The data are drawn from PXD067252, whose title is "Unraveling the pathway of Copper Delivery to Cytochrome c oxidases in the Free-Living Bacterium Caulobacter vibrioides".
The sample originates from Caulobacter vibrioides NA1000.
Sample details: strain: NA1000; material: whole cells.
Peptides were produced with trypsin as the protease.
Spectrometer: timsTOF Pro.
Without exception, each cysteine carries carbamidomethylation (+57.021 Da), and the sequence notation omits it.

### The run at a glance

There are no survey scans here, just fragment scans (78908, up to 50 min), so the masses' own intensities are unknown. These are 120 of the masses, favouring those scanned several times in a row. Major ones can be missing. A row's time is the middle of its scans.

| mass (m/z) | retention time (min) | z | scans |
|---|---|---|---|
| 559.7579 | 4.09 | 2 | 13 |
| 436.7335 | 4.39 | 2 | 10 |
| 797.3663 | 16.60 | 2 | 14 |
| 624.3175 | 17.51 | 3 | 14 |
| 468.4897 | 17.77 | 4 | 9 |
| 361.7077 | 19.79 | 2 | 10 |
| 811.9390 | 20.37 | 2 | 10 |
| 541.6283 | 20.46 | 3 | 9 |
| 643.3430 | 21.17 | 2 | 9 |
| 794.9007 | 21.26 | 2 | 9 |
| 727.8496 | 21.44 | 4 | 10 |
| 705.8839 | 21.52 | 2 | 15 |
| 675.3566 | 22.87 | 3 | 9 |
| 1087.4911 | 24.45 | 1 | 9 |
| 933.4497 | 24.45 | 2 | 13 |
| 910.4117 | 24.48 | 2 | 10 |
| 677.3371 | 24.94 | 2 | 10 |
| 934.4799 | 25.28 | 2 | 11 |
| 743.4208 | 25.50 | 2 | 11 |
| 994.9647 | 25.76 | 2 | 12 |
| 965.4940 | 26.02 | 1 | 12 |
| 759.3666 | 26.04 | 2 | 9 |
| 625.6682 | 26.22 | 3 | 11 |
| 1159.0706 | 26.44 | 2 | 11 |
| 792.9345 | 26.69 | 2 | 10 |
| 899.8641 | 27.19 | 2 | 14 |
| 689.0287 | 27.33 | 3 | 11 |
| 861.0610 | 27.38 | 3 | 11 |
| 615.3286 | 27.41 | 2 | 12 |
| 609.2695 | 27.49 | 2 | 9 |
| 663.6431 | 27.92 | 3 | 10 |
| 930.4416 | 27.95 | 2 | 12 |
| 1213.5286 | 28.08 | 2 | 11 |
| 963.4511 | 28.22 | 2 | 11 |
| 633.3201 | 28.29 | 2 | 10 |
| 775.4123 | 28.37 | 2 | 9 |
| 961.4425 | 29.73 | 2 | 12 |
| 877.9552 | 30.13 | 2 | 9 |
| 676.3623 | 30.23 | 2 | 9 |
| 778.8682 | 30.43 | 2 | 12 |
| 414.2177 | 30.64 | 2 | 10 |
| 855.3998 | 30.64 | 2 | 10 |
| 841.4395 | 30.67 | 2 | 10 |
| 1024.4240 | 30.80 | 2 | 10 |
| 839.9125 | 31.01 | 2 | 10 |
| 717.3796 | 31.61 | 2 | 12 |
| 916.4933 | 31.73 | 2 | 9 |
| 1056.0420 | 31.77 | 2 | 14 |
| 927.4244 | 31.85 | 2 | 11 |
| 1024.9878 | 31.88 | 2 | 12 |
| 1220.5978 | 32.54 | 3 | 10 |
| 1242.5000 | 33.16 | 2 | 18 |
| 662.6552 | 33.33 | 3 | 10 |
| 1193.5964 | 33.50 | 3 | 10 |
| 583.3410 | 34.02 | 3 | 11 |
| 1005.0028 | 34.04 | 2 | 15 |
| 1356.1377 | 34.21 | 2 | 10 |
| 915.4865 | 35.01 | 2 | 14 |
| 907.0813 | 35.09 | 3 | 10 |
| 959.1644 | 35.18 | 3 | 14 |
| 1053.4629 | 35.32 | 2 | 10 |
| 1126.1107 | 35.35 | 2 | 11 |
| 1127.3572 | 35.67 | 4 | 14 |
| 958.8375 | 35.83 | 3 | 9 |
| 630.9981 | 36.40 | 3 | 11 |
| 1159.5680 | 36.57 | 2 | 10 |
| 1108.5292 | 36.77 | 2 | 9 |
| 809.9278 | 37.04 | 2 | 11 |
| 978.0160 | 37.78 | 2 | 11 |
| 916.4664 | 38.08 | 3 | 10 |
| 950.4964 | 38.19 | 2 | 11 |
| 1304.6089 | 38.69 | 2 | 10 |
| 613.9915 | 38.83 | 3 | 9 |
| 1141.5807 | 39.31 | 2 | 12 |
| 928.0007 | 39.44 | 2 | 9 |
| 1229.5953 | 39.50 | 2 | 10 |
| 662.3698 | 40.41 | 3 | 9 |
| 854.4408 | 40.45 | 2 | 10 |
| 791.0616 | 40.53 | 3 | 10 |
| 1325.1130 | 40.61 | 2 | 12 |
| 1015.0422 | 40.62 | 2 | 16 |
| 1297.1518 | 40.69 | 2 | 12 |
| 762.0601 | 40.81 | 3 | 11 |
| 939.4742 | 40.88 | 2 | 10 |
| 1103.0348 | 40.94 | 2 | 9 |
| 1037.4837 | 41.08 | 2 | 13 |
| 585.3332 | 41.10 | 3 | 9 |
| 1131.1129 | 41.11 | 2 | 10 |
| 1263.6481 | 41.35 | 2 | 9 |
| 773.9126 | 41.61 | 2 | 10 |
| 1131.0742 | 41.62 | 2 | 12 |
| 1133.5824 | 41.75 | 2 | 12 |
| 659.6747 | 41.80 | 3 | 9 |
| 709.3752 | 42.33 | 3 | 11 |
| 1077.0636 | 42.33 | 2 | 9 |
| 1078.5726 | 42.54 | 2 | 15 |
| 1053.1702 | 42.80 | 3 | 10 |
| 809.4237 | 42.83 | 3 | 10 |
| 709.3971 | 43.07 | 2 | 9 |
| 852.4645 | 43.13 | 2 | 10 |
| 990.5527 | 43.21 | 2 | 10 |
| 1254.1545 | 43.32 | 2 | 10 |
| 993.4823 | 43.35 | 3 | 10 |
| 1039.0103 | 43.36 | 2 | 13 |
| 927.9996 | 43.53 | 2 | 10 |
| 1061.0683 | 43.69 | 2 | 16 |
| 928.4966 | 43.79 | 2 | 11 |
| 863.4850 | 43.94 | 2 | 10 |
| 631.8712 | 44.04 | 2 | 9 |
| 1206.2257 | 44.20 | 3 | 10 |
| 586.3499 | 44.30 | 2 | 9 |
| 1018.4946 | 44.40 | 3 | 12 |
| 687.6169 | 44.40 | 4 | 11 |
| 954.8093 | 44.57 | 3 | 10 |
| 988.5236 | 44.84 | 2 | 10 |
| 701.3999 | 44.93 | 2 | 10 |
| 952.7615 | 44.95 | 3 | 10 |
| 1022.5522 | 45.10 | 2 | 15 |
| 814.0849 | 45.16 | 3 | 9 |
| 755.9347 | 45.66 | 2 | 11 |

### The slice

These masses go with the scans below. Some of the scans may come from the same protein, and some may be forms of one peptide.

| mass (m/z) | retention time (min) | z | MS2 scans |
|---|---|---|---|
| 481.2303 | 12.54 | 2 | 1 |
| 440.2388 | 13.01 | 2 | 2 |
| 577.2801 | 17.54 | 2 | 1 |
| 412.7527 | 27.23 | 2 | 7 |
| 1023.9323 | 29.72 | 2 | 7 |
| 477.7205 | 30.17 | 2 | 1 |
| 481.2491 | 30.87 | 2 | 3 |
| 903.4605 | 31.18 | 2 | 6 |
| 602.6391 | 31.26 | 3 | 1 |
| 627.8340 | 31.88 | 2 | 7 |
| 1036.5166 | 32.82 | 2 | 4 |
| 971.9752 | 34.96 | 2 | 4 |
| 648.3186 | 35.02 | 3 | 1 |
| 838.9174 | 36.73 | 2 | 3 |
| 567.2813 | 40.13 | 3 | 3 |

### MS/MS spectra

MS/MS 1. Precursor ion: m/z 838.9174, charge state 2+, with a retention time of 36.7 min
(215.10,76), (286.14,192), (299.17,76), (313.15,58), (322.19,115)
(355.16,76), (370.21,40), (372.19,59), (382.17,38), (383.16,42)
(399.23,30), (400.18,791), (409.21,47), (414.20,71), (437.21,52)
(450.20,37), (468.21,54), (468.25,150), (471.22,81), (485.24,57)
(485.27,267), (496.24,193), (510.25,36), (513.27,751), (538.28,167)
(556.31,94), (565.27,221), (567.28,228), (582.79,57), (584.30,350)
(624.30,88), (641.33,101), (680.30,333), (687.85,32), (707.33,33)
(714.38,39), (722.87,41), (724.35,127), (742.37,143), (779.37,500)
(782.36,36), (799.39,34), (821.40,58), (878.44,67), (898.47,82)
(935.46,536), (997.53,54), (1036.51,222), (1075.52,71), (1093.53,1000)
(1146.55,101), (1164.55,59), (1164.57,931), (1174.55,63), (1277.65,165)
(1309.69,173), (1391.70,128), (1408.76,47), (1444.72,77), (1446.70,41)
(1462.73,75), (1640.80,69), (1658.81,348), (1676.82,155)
Top hit: DVANIAGTGVVDQDFR (very high, 99%)
From: Beta-barrel porin type 2 (CCNA_00162, A0A0H3C3X1)
What each peak is:
ion	m/z
b2	215.10
b3	286.14
internal-ANI	299.17
y2	322.19
internal-ANIA	370.21
a4	372.19
b4-H2O	382.17
b4-NH3	383.16
b4	400.18
y3	437.21
a5	485.27
b5-NH3	496.24
y9-NH3++	510.25
b5	513.27
a6	556.31
y4	565.27
b6-NH3	567.28
y11++	582.79
b6	584.30
b7-NH3	624.30
b7	641.33
y5	680.30
a8	714.38
y14-H2O++	722.87
b8	742.37
y6	779.37
b9	799.39
y7	878.44
b10	898.47
y8	935.46
b11	997.53
y9	1036.51
y10-H2O	1075.52
y10	1093.53
y11-H2O	1146.55
y11	1164.57
y12	1277.65
y13	1391.70
y14-H2O	1444.72
y14	1462.73
p	1676.82

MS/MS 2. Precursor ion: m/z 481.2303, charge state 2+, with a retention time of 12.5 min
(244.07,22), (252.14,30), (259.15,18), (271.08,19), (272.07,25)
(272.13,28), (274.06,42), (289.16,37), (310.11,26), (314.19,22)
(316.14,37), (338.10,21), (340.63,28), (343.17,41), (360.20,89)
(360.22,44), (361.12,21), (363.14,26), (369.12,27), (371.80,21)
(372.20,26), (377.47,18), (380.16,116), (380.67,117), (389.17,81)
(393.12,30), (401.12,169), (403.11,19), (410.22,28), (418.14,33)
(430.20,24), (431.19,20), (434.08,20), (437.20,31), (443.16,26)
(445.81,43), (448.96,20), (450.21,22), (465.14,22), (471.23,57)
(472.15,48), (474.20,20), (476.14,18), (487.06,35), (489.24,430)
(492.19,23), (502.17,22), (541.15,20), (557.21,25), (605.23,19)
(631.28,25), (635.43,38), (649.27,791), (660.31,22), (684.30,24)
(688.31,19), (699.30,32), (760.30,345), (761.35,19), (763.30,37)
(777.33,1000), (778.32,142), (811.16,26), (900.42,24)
Top hit: AIQCEANR (very high, 99%)
From: Ribonuclease T2 (CCNA_00030, A0A0H3C3L9)
What each peak is:
ion	m/z
y2	289.16
y5-H2O++	316.14
y3-NH3	343.17
y3	360.20
internal-CEA	361.12
y6-H2O++	380.16
y6++	389.17
y7-NH3++	437.20
y4-H2O	471.23
y4	489.24
y5	649.27
y6-NH3	760.30
y6	777.33

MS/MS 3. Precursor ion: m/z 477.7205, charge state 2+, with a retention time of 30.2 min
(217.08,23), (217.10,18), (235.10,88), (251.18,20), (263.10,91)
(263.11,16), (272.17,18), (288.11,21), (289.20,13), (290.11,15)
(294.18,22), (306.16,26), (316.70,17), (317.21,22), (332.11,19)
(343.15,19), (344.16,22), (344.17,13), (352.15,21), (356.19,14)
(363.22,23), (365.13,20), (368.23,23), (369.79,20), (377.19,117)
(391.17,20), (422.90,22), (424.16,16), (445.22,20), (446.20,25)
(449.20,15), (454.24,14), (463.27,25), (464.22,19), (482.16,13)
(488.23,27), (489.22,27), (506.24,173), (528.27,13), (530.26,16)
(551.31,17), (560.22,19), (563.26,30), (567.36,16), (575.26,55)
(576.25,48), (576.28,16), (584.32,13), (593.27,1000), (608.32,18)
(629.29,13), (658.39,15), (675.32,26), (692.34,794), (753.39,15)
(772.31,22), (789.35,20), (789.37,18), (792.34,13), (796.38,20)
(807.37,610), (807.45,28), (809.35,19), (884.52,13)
Top hit: FDVSEAMR (very high, 99%)
From: Beta-barrel porin type 2 (CCNA_00162, A0A0H3C3X1)
What each peak is:
ion	m/z
internal-SE	217.08
a2	235.10
b2	263.10
y2	306.16
b3-H2O	344.16
y3	377.19
b4	449.20
y4-H2O	488.23
y4-NH3	489.22
y4	506.24
y5-H2O	575.26
y5-NH3	576.25
y5	593.27
y6-NH3	675.32
y6	692.34
y7-H2O	789.35
y7	807.37

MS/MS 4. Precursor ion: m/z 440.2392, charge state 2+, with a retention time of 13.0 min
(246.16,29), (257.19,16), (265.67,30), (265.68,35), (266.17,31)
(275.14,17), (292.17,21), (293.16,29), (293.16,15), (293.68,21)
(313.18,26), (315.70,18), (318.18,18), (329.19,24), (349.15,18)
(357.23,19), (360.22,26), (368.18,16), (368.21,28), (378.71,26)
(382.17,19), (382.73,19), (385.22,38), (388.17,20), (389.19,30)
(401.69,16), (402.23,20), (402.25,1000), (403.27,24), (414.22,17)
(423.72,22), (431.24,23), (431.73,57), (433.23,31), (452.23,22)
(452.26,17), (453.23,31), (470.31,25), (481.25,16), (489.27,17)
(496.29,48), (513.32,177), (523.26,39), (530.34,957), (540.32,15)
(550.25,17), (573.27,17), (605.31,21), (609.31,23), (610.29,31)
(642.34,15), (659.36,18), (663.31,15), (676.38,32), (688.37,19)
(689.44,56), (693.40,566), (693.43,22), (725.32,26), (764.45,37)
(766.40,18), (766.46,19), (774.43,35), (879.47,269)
Top hit: DAYKGVAR (very high, 99%)
From: Beta-barrel porin type 2 (CCNA_00162, A0A0H3C3X1)
What each peak is:
ion	m/z
y2	246.16
y5++	265.68
internal-YK	292.17
y7++	382.73
y4-NH3	385.22
y4	402.25
p-H2O++	431.24
p-NH3++	431.73
y5-NH3	513.32
y5	530.34
y6-NH3	676.38
y6	693.40
y7	764.45
p	879.47

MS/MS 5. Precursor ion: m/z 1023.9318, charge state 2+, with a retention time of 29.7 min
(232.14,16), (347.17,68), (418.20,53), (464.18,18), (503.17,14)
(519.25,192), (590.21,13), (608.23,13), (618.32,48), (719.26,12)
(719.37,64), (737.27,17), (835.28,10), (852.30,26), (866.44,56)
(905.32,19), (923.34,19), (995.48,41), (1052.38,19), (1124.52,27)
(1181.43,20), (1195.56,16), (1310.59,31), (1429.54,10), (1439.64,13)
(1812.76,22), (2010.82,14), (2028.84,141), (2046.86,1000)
Top hit: YADNGSEDAEEFTVTAN(+0.98)GR (very high, 99%)
From: Beta-barrel porin type 2 (CCNA_00162, A0A0H3C3X1)
What each peak is:
ion	m/z
y2	232.14
y3	347.17
y4	418.20
b4	464.18
y5	519.25
b6	608.23
y6	618.32
b7-H2O	719.26
y7	719.37
b7	737.27
b8-NH3	835.28
b8	852.30
y8	866.44
b9-H2O	905.32
b9	923.34
y9	995.48
b10	1052.38
y10	1124.52
b11	1181.43
y11	1195.56
y12	1310.59
b13	1429.54
y13	1439.64
y17	1812.76
p	2046.86

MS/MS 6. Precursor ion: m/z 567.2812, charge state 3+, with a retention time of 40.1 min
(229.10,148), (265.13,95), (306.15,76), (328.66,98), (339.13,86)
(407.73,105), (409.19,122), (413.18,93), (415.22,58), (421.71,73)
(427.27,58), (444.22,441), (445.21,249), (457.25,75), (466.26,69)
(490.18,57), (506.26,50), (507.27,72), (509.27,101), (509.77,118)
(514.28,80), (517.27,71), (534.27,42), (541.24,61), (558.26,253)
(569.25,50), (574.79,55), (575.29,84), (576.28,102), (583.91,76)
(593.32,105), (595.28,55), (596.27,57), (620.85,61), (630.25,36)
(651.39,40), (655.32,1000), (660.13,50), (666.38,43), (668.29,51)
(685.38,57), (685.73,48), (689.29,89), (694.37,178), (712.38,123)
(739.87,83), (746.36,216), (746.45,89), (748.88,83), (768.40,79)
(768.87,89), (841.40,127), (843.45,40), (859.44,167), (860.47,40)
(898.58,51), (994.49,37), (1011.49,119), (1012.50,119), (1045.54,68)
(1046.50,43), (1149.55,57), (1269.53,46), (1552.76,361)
Top hit: FGFTVHGLWPNGPDR (very high, 99%)
From: Ribonuclease T2 (CCNA_00030, A0A0H3C3L9)
What each peak is:
ion	m/z
internal-GFT	306.15
y4	444.22
y9++	506.26
b5-H2O	534.27
y5-NH3	541.24
y5	558.26
y10++	574.79
y6	655.32
y13-NH3++	739.87
b7	746.36
y7	841.40
b8	859.44
y9-NH3	994.49
y9	1011.49
y9 M+1	1012.50
b9	1045.54
y14	1552.76

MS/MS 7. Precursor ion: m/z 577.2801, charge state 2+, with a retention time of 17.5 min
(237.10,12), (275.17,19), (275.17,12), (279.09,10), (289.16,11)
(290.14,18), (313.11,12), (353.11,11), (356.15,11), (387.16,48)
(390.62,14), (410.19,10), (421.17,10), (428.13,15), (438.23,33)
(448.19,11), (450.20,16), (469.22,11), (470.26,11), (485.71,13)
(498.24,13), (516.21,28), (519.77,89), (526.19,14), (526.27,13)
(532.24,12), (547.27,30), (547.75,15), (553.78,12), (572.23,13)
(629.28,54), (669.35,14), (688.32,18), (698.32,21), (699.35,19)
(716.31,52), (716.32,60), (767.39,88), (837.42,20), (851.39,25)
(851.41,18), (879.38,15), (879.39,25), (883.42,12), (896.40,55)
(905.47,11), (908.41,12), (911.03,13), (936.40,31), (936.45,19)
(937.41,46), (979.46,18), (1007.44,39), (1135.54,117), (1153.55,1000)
Top hit: DRN(+0.98)ELSYGAK (very high, 99%)
From: Beta-barrel porin type 2 (CCNA_00162, A0A0H3C3X1)
What each peak is:
ion	m/z
y3	275.17
b3	387.16
y4	438.23
b4	516.21
y9++	519.77
b5	629.28
b6-H2O	698.32
b6	716.32
y7	767.39
a7	851.39
b7	879.39
a8	908.41
b8	936.40
b9	1007.44
p	1153.55

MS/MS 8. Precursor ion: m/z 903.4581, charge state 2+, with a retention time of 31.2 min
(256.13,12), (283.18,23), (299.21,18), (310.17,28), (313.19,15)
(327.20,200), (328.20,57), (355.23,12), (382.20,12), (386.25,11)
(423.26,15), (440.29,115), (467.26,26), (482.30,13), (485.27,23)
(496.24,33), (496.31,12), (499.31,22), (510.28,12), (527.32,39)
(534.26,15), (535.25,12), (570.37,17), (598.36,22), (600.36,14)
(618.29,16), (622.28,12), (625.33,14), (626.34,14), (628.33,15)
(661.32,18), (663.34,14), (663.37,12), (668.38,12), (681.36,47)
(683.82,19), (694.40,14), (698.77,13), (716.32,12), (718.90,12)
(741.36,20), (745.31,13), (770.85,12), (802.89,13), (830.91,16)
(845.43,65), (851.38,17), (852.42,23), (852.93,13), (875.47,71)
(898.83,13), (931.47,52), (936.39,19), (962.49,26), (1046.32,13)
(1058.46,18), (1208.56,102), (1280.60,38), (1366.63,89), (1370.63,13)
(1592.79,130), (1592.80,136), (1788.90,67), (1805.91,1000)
Top hit: NVLLSANYSYGKDAYK (very high, 99%)
From: Beta-barrel porin type 2 (CCNA_00162, A0A0H3C3X1)
What each peak is:
ion	m/z
a3	299.21
y2	310.17
b3	327.20
b4-NH3	423.26
b4	440.29
y4	496.24
b5	527.32
b6	598.36
y6-H2O	663.34
y6	681.36
y12++	683.82
b7-H2O	694.40
b8	875.47
y8	931.47
b9	962.49
y10	1208.56
y12	1366.63
y14	1592.79
p	1805.91

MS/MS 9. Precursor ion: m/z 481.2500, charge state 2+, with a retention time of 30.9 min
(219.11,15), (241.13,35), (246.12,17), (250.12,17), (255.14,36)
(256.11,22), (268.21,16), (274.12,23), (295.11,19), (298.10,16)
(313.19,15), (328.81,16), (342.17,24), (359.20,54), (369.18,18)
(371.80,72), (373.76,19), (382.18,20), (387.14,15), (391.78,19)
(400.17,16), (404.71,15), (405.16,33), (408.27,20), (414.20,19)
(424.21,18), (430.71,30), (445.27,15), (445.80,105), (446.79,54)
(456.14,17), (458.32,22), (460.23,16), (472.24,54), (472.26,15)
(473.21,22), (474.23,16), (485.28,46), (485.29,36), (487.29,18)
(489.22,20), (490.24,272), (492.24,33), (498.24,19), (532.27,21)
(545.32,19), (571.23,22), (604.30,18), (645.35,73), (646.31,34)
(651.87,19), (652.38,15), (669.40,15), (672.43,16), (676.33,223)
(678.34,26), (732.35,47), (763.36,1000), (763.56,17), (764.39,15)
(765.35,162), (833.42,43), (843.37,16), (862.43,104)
Top hit: VVSWMSPR (very high, 99%)
From: Poly(A) polymerase/tRNA-nucleotidyltransferase (CCNA_00413, A0A0H3C6S6)
What each peak is:
ion	m/z
internal-SW-CO	246.12
y2-NH3	255.14
internal-SW-H2O	256.11
internal-SW	274.12
y3-NH3	342.17
y3	359.20
y6++	382.18
internal-SWM	405.16
p-H2O++	472.24
b4	472.26
y4-NH3	473.21
y4	490.24
y5	676.33
y6	763.36
y7	862.43

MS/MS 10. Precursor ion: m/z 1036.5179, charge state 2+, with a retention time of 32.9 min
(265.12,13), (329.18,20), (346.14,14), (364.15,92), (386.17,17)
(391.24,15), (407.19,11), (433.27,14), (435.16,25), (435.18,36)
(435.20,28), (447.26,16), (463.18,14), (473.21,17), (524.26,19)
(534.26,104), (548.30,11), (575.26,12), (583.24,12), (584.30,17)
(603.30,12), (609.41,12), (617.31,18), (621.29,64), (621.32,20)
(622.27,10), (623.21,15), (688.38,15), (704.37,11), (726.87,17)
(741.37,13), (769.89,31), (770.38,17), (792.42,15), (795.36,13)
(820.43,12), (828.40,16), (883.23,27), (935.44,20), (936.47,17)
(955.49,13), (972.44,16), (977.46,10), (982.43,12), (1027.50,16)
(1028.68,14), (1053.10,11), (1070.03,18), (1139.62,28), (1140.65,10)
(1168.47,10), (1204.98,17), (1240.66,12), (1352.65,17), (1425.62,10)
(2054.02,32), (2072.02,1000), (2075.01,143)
Top hit: AEYAVSPDTAIYATATGN(+0.98)KK (low, 40%)
From: Beta-barrel porin type 2 (CCNA_00162, A0A0H3C3X1), if the peptide is right
What each peak is:
ion	m/z
b3-H2O	346.14
b3	364.15
b4	435.18
y4	447.26
b5	534.26
y5	548.30
b6	621.29
y15++	769.89
y18++	936.47
p-H2O++	1027.50
b13	1352.65
p	2072.02

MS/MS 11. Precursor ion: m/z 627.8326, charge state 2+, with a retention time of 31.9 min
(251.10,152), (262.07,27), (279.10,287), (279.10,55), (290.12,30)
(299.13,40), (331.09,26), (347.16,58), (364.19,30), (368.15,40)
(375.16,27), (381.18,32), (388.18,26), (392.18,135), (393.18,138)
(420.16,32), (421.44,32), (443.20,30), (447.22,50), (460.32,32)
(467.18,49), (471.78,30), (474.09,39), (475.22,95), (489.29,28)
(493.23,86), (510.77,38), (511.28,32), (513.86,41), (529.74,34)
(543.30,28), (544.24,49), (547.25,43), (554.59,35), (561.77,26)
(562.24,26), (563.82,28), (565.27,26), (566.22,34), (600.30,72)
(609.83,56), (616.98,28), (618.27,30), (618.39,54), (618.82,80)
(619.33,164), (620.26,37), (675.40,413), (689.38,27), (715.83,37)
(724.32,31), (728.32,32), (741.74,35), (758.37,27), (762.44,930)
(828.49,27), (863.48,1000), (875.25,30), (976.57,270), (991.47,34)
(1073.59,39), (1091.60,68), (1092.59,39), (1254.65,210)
Top hit: YDLTSGSATLVK (very high, 99%)
From: Beta-barrel porin type 2 (CCNA_00162, A0A0H3C3X1)
What each peak is:
ion	m/z
a2	251.10
b2	279.10
a3	364.19
b3	392.18
y4	460.32
b4-H2O	475.22
b4	493.23
b5-H2O	562.24
y6	618.39
p-H2O++	618.82
p-NH3++	619.33
y7	675.40
b7	724.32
y8	762.44
y9	863.48
y10	976.57
b10-H2O	991.47
y11-H2O	1073.59
y11	1091.60

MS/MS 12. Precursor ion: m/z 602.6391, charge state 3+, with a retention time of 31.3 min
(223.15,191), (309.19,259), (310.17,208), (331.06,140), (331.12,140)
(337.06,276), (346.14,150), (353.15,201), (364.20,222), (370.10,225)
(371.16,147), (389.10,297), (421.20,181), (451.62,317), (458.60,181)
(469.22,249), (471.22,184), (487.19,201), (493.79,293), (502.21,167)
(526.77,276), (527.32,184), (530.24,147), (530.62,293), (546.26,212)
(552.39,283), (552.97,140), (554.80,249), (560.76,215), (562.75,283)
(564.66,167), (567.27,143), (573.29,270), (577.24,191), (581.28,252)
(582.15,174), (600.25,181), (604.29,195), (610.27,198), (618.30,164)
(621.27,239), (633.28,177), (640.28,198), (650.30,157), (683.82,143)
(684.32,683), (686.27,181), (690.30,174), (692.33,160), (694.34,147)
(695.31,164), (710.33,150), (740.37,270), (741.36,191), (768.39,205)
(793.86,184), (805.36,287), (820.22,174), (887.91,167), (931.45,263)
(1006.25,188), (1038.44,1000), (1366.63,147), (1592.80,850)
The same neutral mass as scan 8, in a different charge state and at about the same time. Recurring here: that scan's b5, y2, y8, y12, y12++ and y14.
Top hit: NVLLSANYSYGKDAYK (high, 90%)
From: Beta-barrel porin type 2 (CCNA_00162, A0A0H3C3X1)
What each peak is:
ion	m/z
b3-H2O	309.19
y2	310.17
b5	527.32
y12++	683.82
y13++	740.37
y8	931.45
y12	1366.63
y14	1592.80

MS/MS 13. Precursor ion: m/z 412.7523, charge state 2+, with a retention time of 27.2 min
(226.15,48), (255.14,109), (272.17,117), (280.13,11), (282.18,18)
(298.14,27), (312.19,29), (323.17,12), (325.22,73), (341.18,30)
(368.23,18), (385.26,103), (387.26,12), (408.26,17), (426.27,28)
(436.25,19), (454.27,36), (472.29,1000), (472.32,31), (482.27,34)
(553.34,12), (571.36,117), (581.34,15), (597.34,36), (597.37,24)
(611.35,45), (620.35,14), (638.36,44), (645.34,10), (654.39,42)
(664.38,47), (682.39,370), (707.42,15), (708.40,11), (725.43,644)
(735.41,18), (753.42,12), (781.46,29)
Top hit: unknown

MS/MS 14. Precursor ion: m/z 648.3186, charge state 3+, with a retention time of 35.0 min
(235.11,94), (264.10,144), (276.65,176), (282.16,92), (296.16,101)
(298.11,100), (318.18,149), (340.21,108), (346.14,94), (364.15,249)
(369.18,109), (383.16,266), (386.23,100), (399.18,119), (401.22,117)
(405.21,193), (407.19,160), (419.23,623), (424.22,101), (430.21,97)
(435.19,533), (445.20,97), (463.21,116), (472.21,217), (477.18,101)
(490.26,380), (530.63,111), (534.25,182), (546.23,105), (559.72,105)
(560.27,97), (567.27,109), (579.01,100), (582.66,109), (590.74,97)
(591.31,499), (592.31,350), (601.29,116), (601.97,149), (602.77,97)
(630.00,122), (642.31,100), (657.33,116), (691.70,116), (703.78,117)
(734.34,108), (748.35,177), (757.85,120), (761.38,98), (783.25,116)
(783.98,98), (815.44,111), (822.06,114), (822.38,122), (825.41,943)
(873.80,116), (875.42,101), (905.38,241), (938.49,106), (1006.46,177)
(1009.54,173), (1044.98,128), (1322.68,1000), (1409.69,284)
Top hit: AEYAVSPDTAIYATATGNK (very high, 99%)
From: Beta-barrel porin type 2 (CCNA_00162, A0A0H3C3X1)
What each peak is:
ion	m/z
internal-YA	235.11
y6++	296.16
y3	318.18
b3-H2O	346.14
b3	364.15
y4-H2O	401.22
a4	407.19
y4	419.23
b4	435.19
y5	490.26
b5	534.25
y6	591.31
p-H2O+++	642.31
y8	825.41
y9	938.49
y10	1009.54
y13	1322.68
y14	1409.69

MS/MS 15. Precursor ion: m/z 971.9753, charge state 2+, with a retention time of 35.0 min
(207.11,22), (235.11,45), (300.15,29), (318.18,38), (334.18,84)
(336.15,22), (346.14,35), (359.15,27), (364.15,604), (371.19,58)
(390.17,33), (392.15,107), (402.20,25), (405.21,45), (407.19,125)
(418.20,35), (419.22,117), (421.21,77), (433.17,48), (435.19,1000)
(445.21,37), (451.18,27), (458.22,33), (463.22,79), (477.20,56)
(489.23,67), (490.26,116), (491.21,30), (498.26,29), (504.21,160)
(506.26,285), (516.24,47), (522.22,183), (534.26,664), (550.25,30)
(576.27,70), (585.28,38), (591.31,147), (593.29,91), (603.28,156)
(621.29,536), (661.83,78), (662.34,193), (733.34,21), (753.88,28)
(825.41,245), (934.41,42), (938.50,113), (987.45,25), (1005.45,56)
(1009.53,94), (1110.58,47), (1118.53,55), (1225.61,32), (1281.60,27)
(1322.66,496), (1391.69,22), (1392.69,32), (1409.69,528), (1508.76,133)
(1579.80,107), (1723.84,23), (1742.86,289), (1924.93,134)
The same neutral mass as scan 14, at another charge and at about the same time. Recurring here: that scan's y4, y5, y6, y8, y9, y10, y13 and y14.
Top hit: AEYAVSPDTAIYATATGNK (very high, 99%)
From: Beta-barrel porin type 2 (CCNA_00162, A0A0H3C3X1)
What each peak is:
ion	m/z
internal-YA-CO	207.11
internal-YA	235.11
y3	318.18
internal-YAV	334.18
a3	336.15
b3-H2O	346.14
b3	364.15
y4-NH3	402.20
a4	407.19
y4	419.22
internal-YAVS	421.21
b4	435.19
internal-EYAV	463.22
y5	490.26
internal-PDTAI	498.26
a5	506.26
b5-H2O	516.24
b5	534.26
y6	591.31
a6	593.29
b6-H2O	603.28
b6	621.29
y13++	661.83
y7	662.34
y8	825.41
b9	934.41
y9	938.50
b10-H2O	987.45
b10	1005.45
y10	1009.53
y11	1110.58
b11	1118.53
y12	1225.61
b12	1281.60
y13	1322.66
y14-H2O	1391.69
y14-H2O M+1	1392.69
y14	1409.69
y15	1508.76
y16	1579.80
y17	1742.86

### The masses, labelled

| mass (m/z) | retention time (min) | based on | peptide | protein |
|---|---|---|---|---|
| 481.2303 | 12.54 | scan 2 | AIQCEANR | Ribonuclease T2 (A0A0H3C3L9) |
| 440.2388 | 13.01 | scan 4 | DAYKGVAR | Beta-barrel porin type 2 (A0A0H3C3X1) |
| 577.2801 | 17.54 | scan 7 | DRN(+0.98)ELSYGAK | Beta-barrel porin type 2 (A0A0H3C3X1) |
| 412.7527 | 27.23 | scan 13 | unlabelled | - |
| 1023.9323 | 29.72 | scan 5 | YADNGSEDAEEFTVTAN(+0.98)GR | Beta-barrel porin type 2 (A0A0H3C3X1) |
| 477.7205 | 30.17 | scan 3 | FDVSEAMR | Beta-barrel porin type 2 (A0A0H3C3X1) |
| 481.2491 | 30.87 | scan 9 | VVSWMSPR | Poly(A) polymerase/tRNA-nucleotidyltransferase (A0A0H3C6S6) |
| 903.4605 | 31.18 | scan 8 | NVLLSANYSYGKDAYK | Beta-barrel porin type 2 (A0A0H3C3X1) |
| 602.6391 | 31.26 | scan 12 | NVLLSANYSYGKDAYK | Beta-barrel porin type 2 (A0A0H3C3X1) |
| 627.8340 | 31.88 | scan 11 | YDLTSGSATLVK | Beta-barrel porin type 2 (A0A0H3C3X1) |
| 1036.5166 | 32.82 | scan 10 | AEYAVSPDTAIYATATGN(+0.98)KK (only a guess) | Beta-barrel porin type 2 (A0A0H3C3X1), if the peptide is right |
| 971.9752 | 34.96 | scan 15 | AEYAVSPDTAIYATATGNK | Beta-barrel porin type 2 (A0A0H3C3X1) |
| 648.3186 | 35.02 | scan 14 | AEYAVSPDTAIYATATGNK | Beta-barrel porin type 2 (A0A0H3C3X1) |
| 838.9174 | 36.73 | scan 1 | DVANIAGTGVVDQDFR | Beta-barrel porin type 2 (A0A0H3C3X1) |
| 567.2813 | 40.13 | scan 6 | FGFTVHGLWPNGPDR | Ribonuclease T2 (A0A0H3C3L9) |

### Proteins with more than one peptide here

- Scans 1, 3, 4, 5, 7, 8, 11, 12, 14 and 15: 8 peptides of Beta-barrel porin type 2 (CCNA_00162, A0A0H3C3X1). These scans cover residues 113-131, 168-179, 199-243, 268-275 and 349-368 of its 422 residues. Scan 10 may belong here too.
- Scans 2 and 6: 2 peptides of Ribonuclease T2 (CCNA_00030, A0A0H3C3L9). These scans cover residues 81-103 of its 244 residues.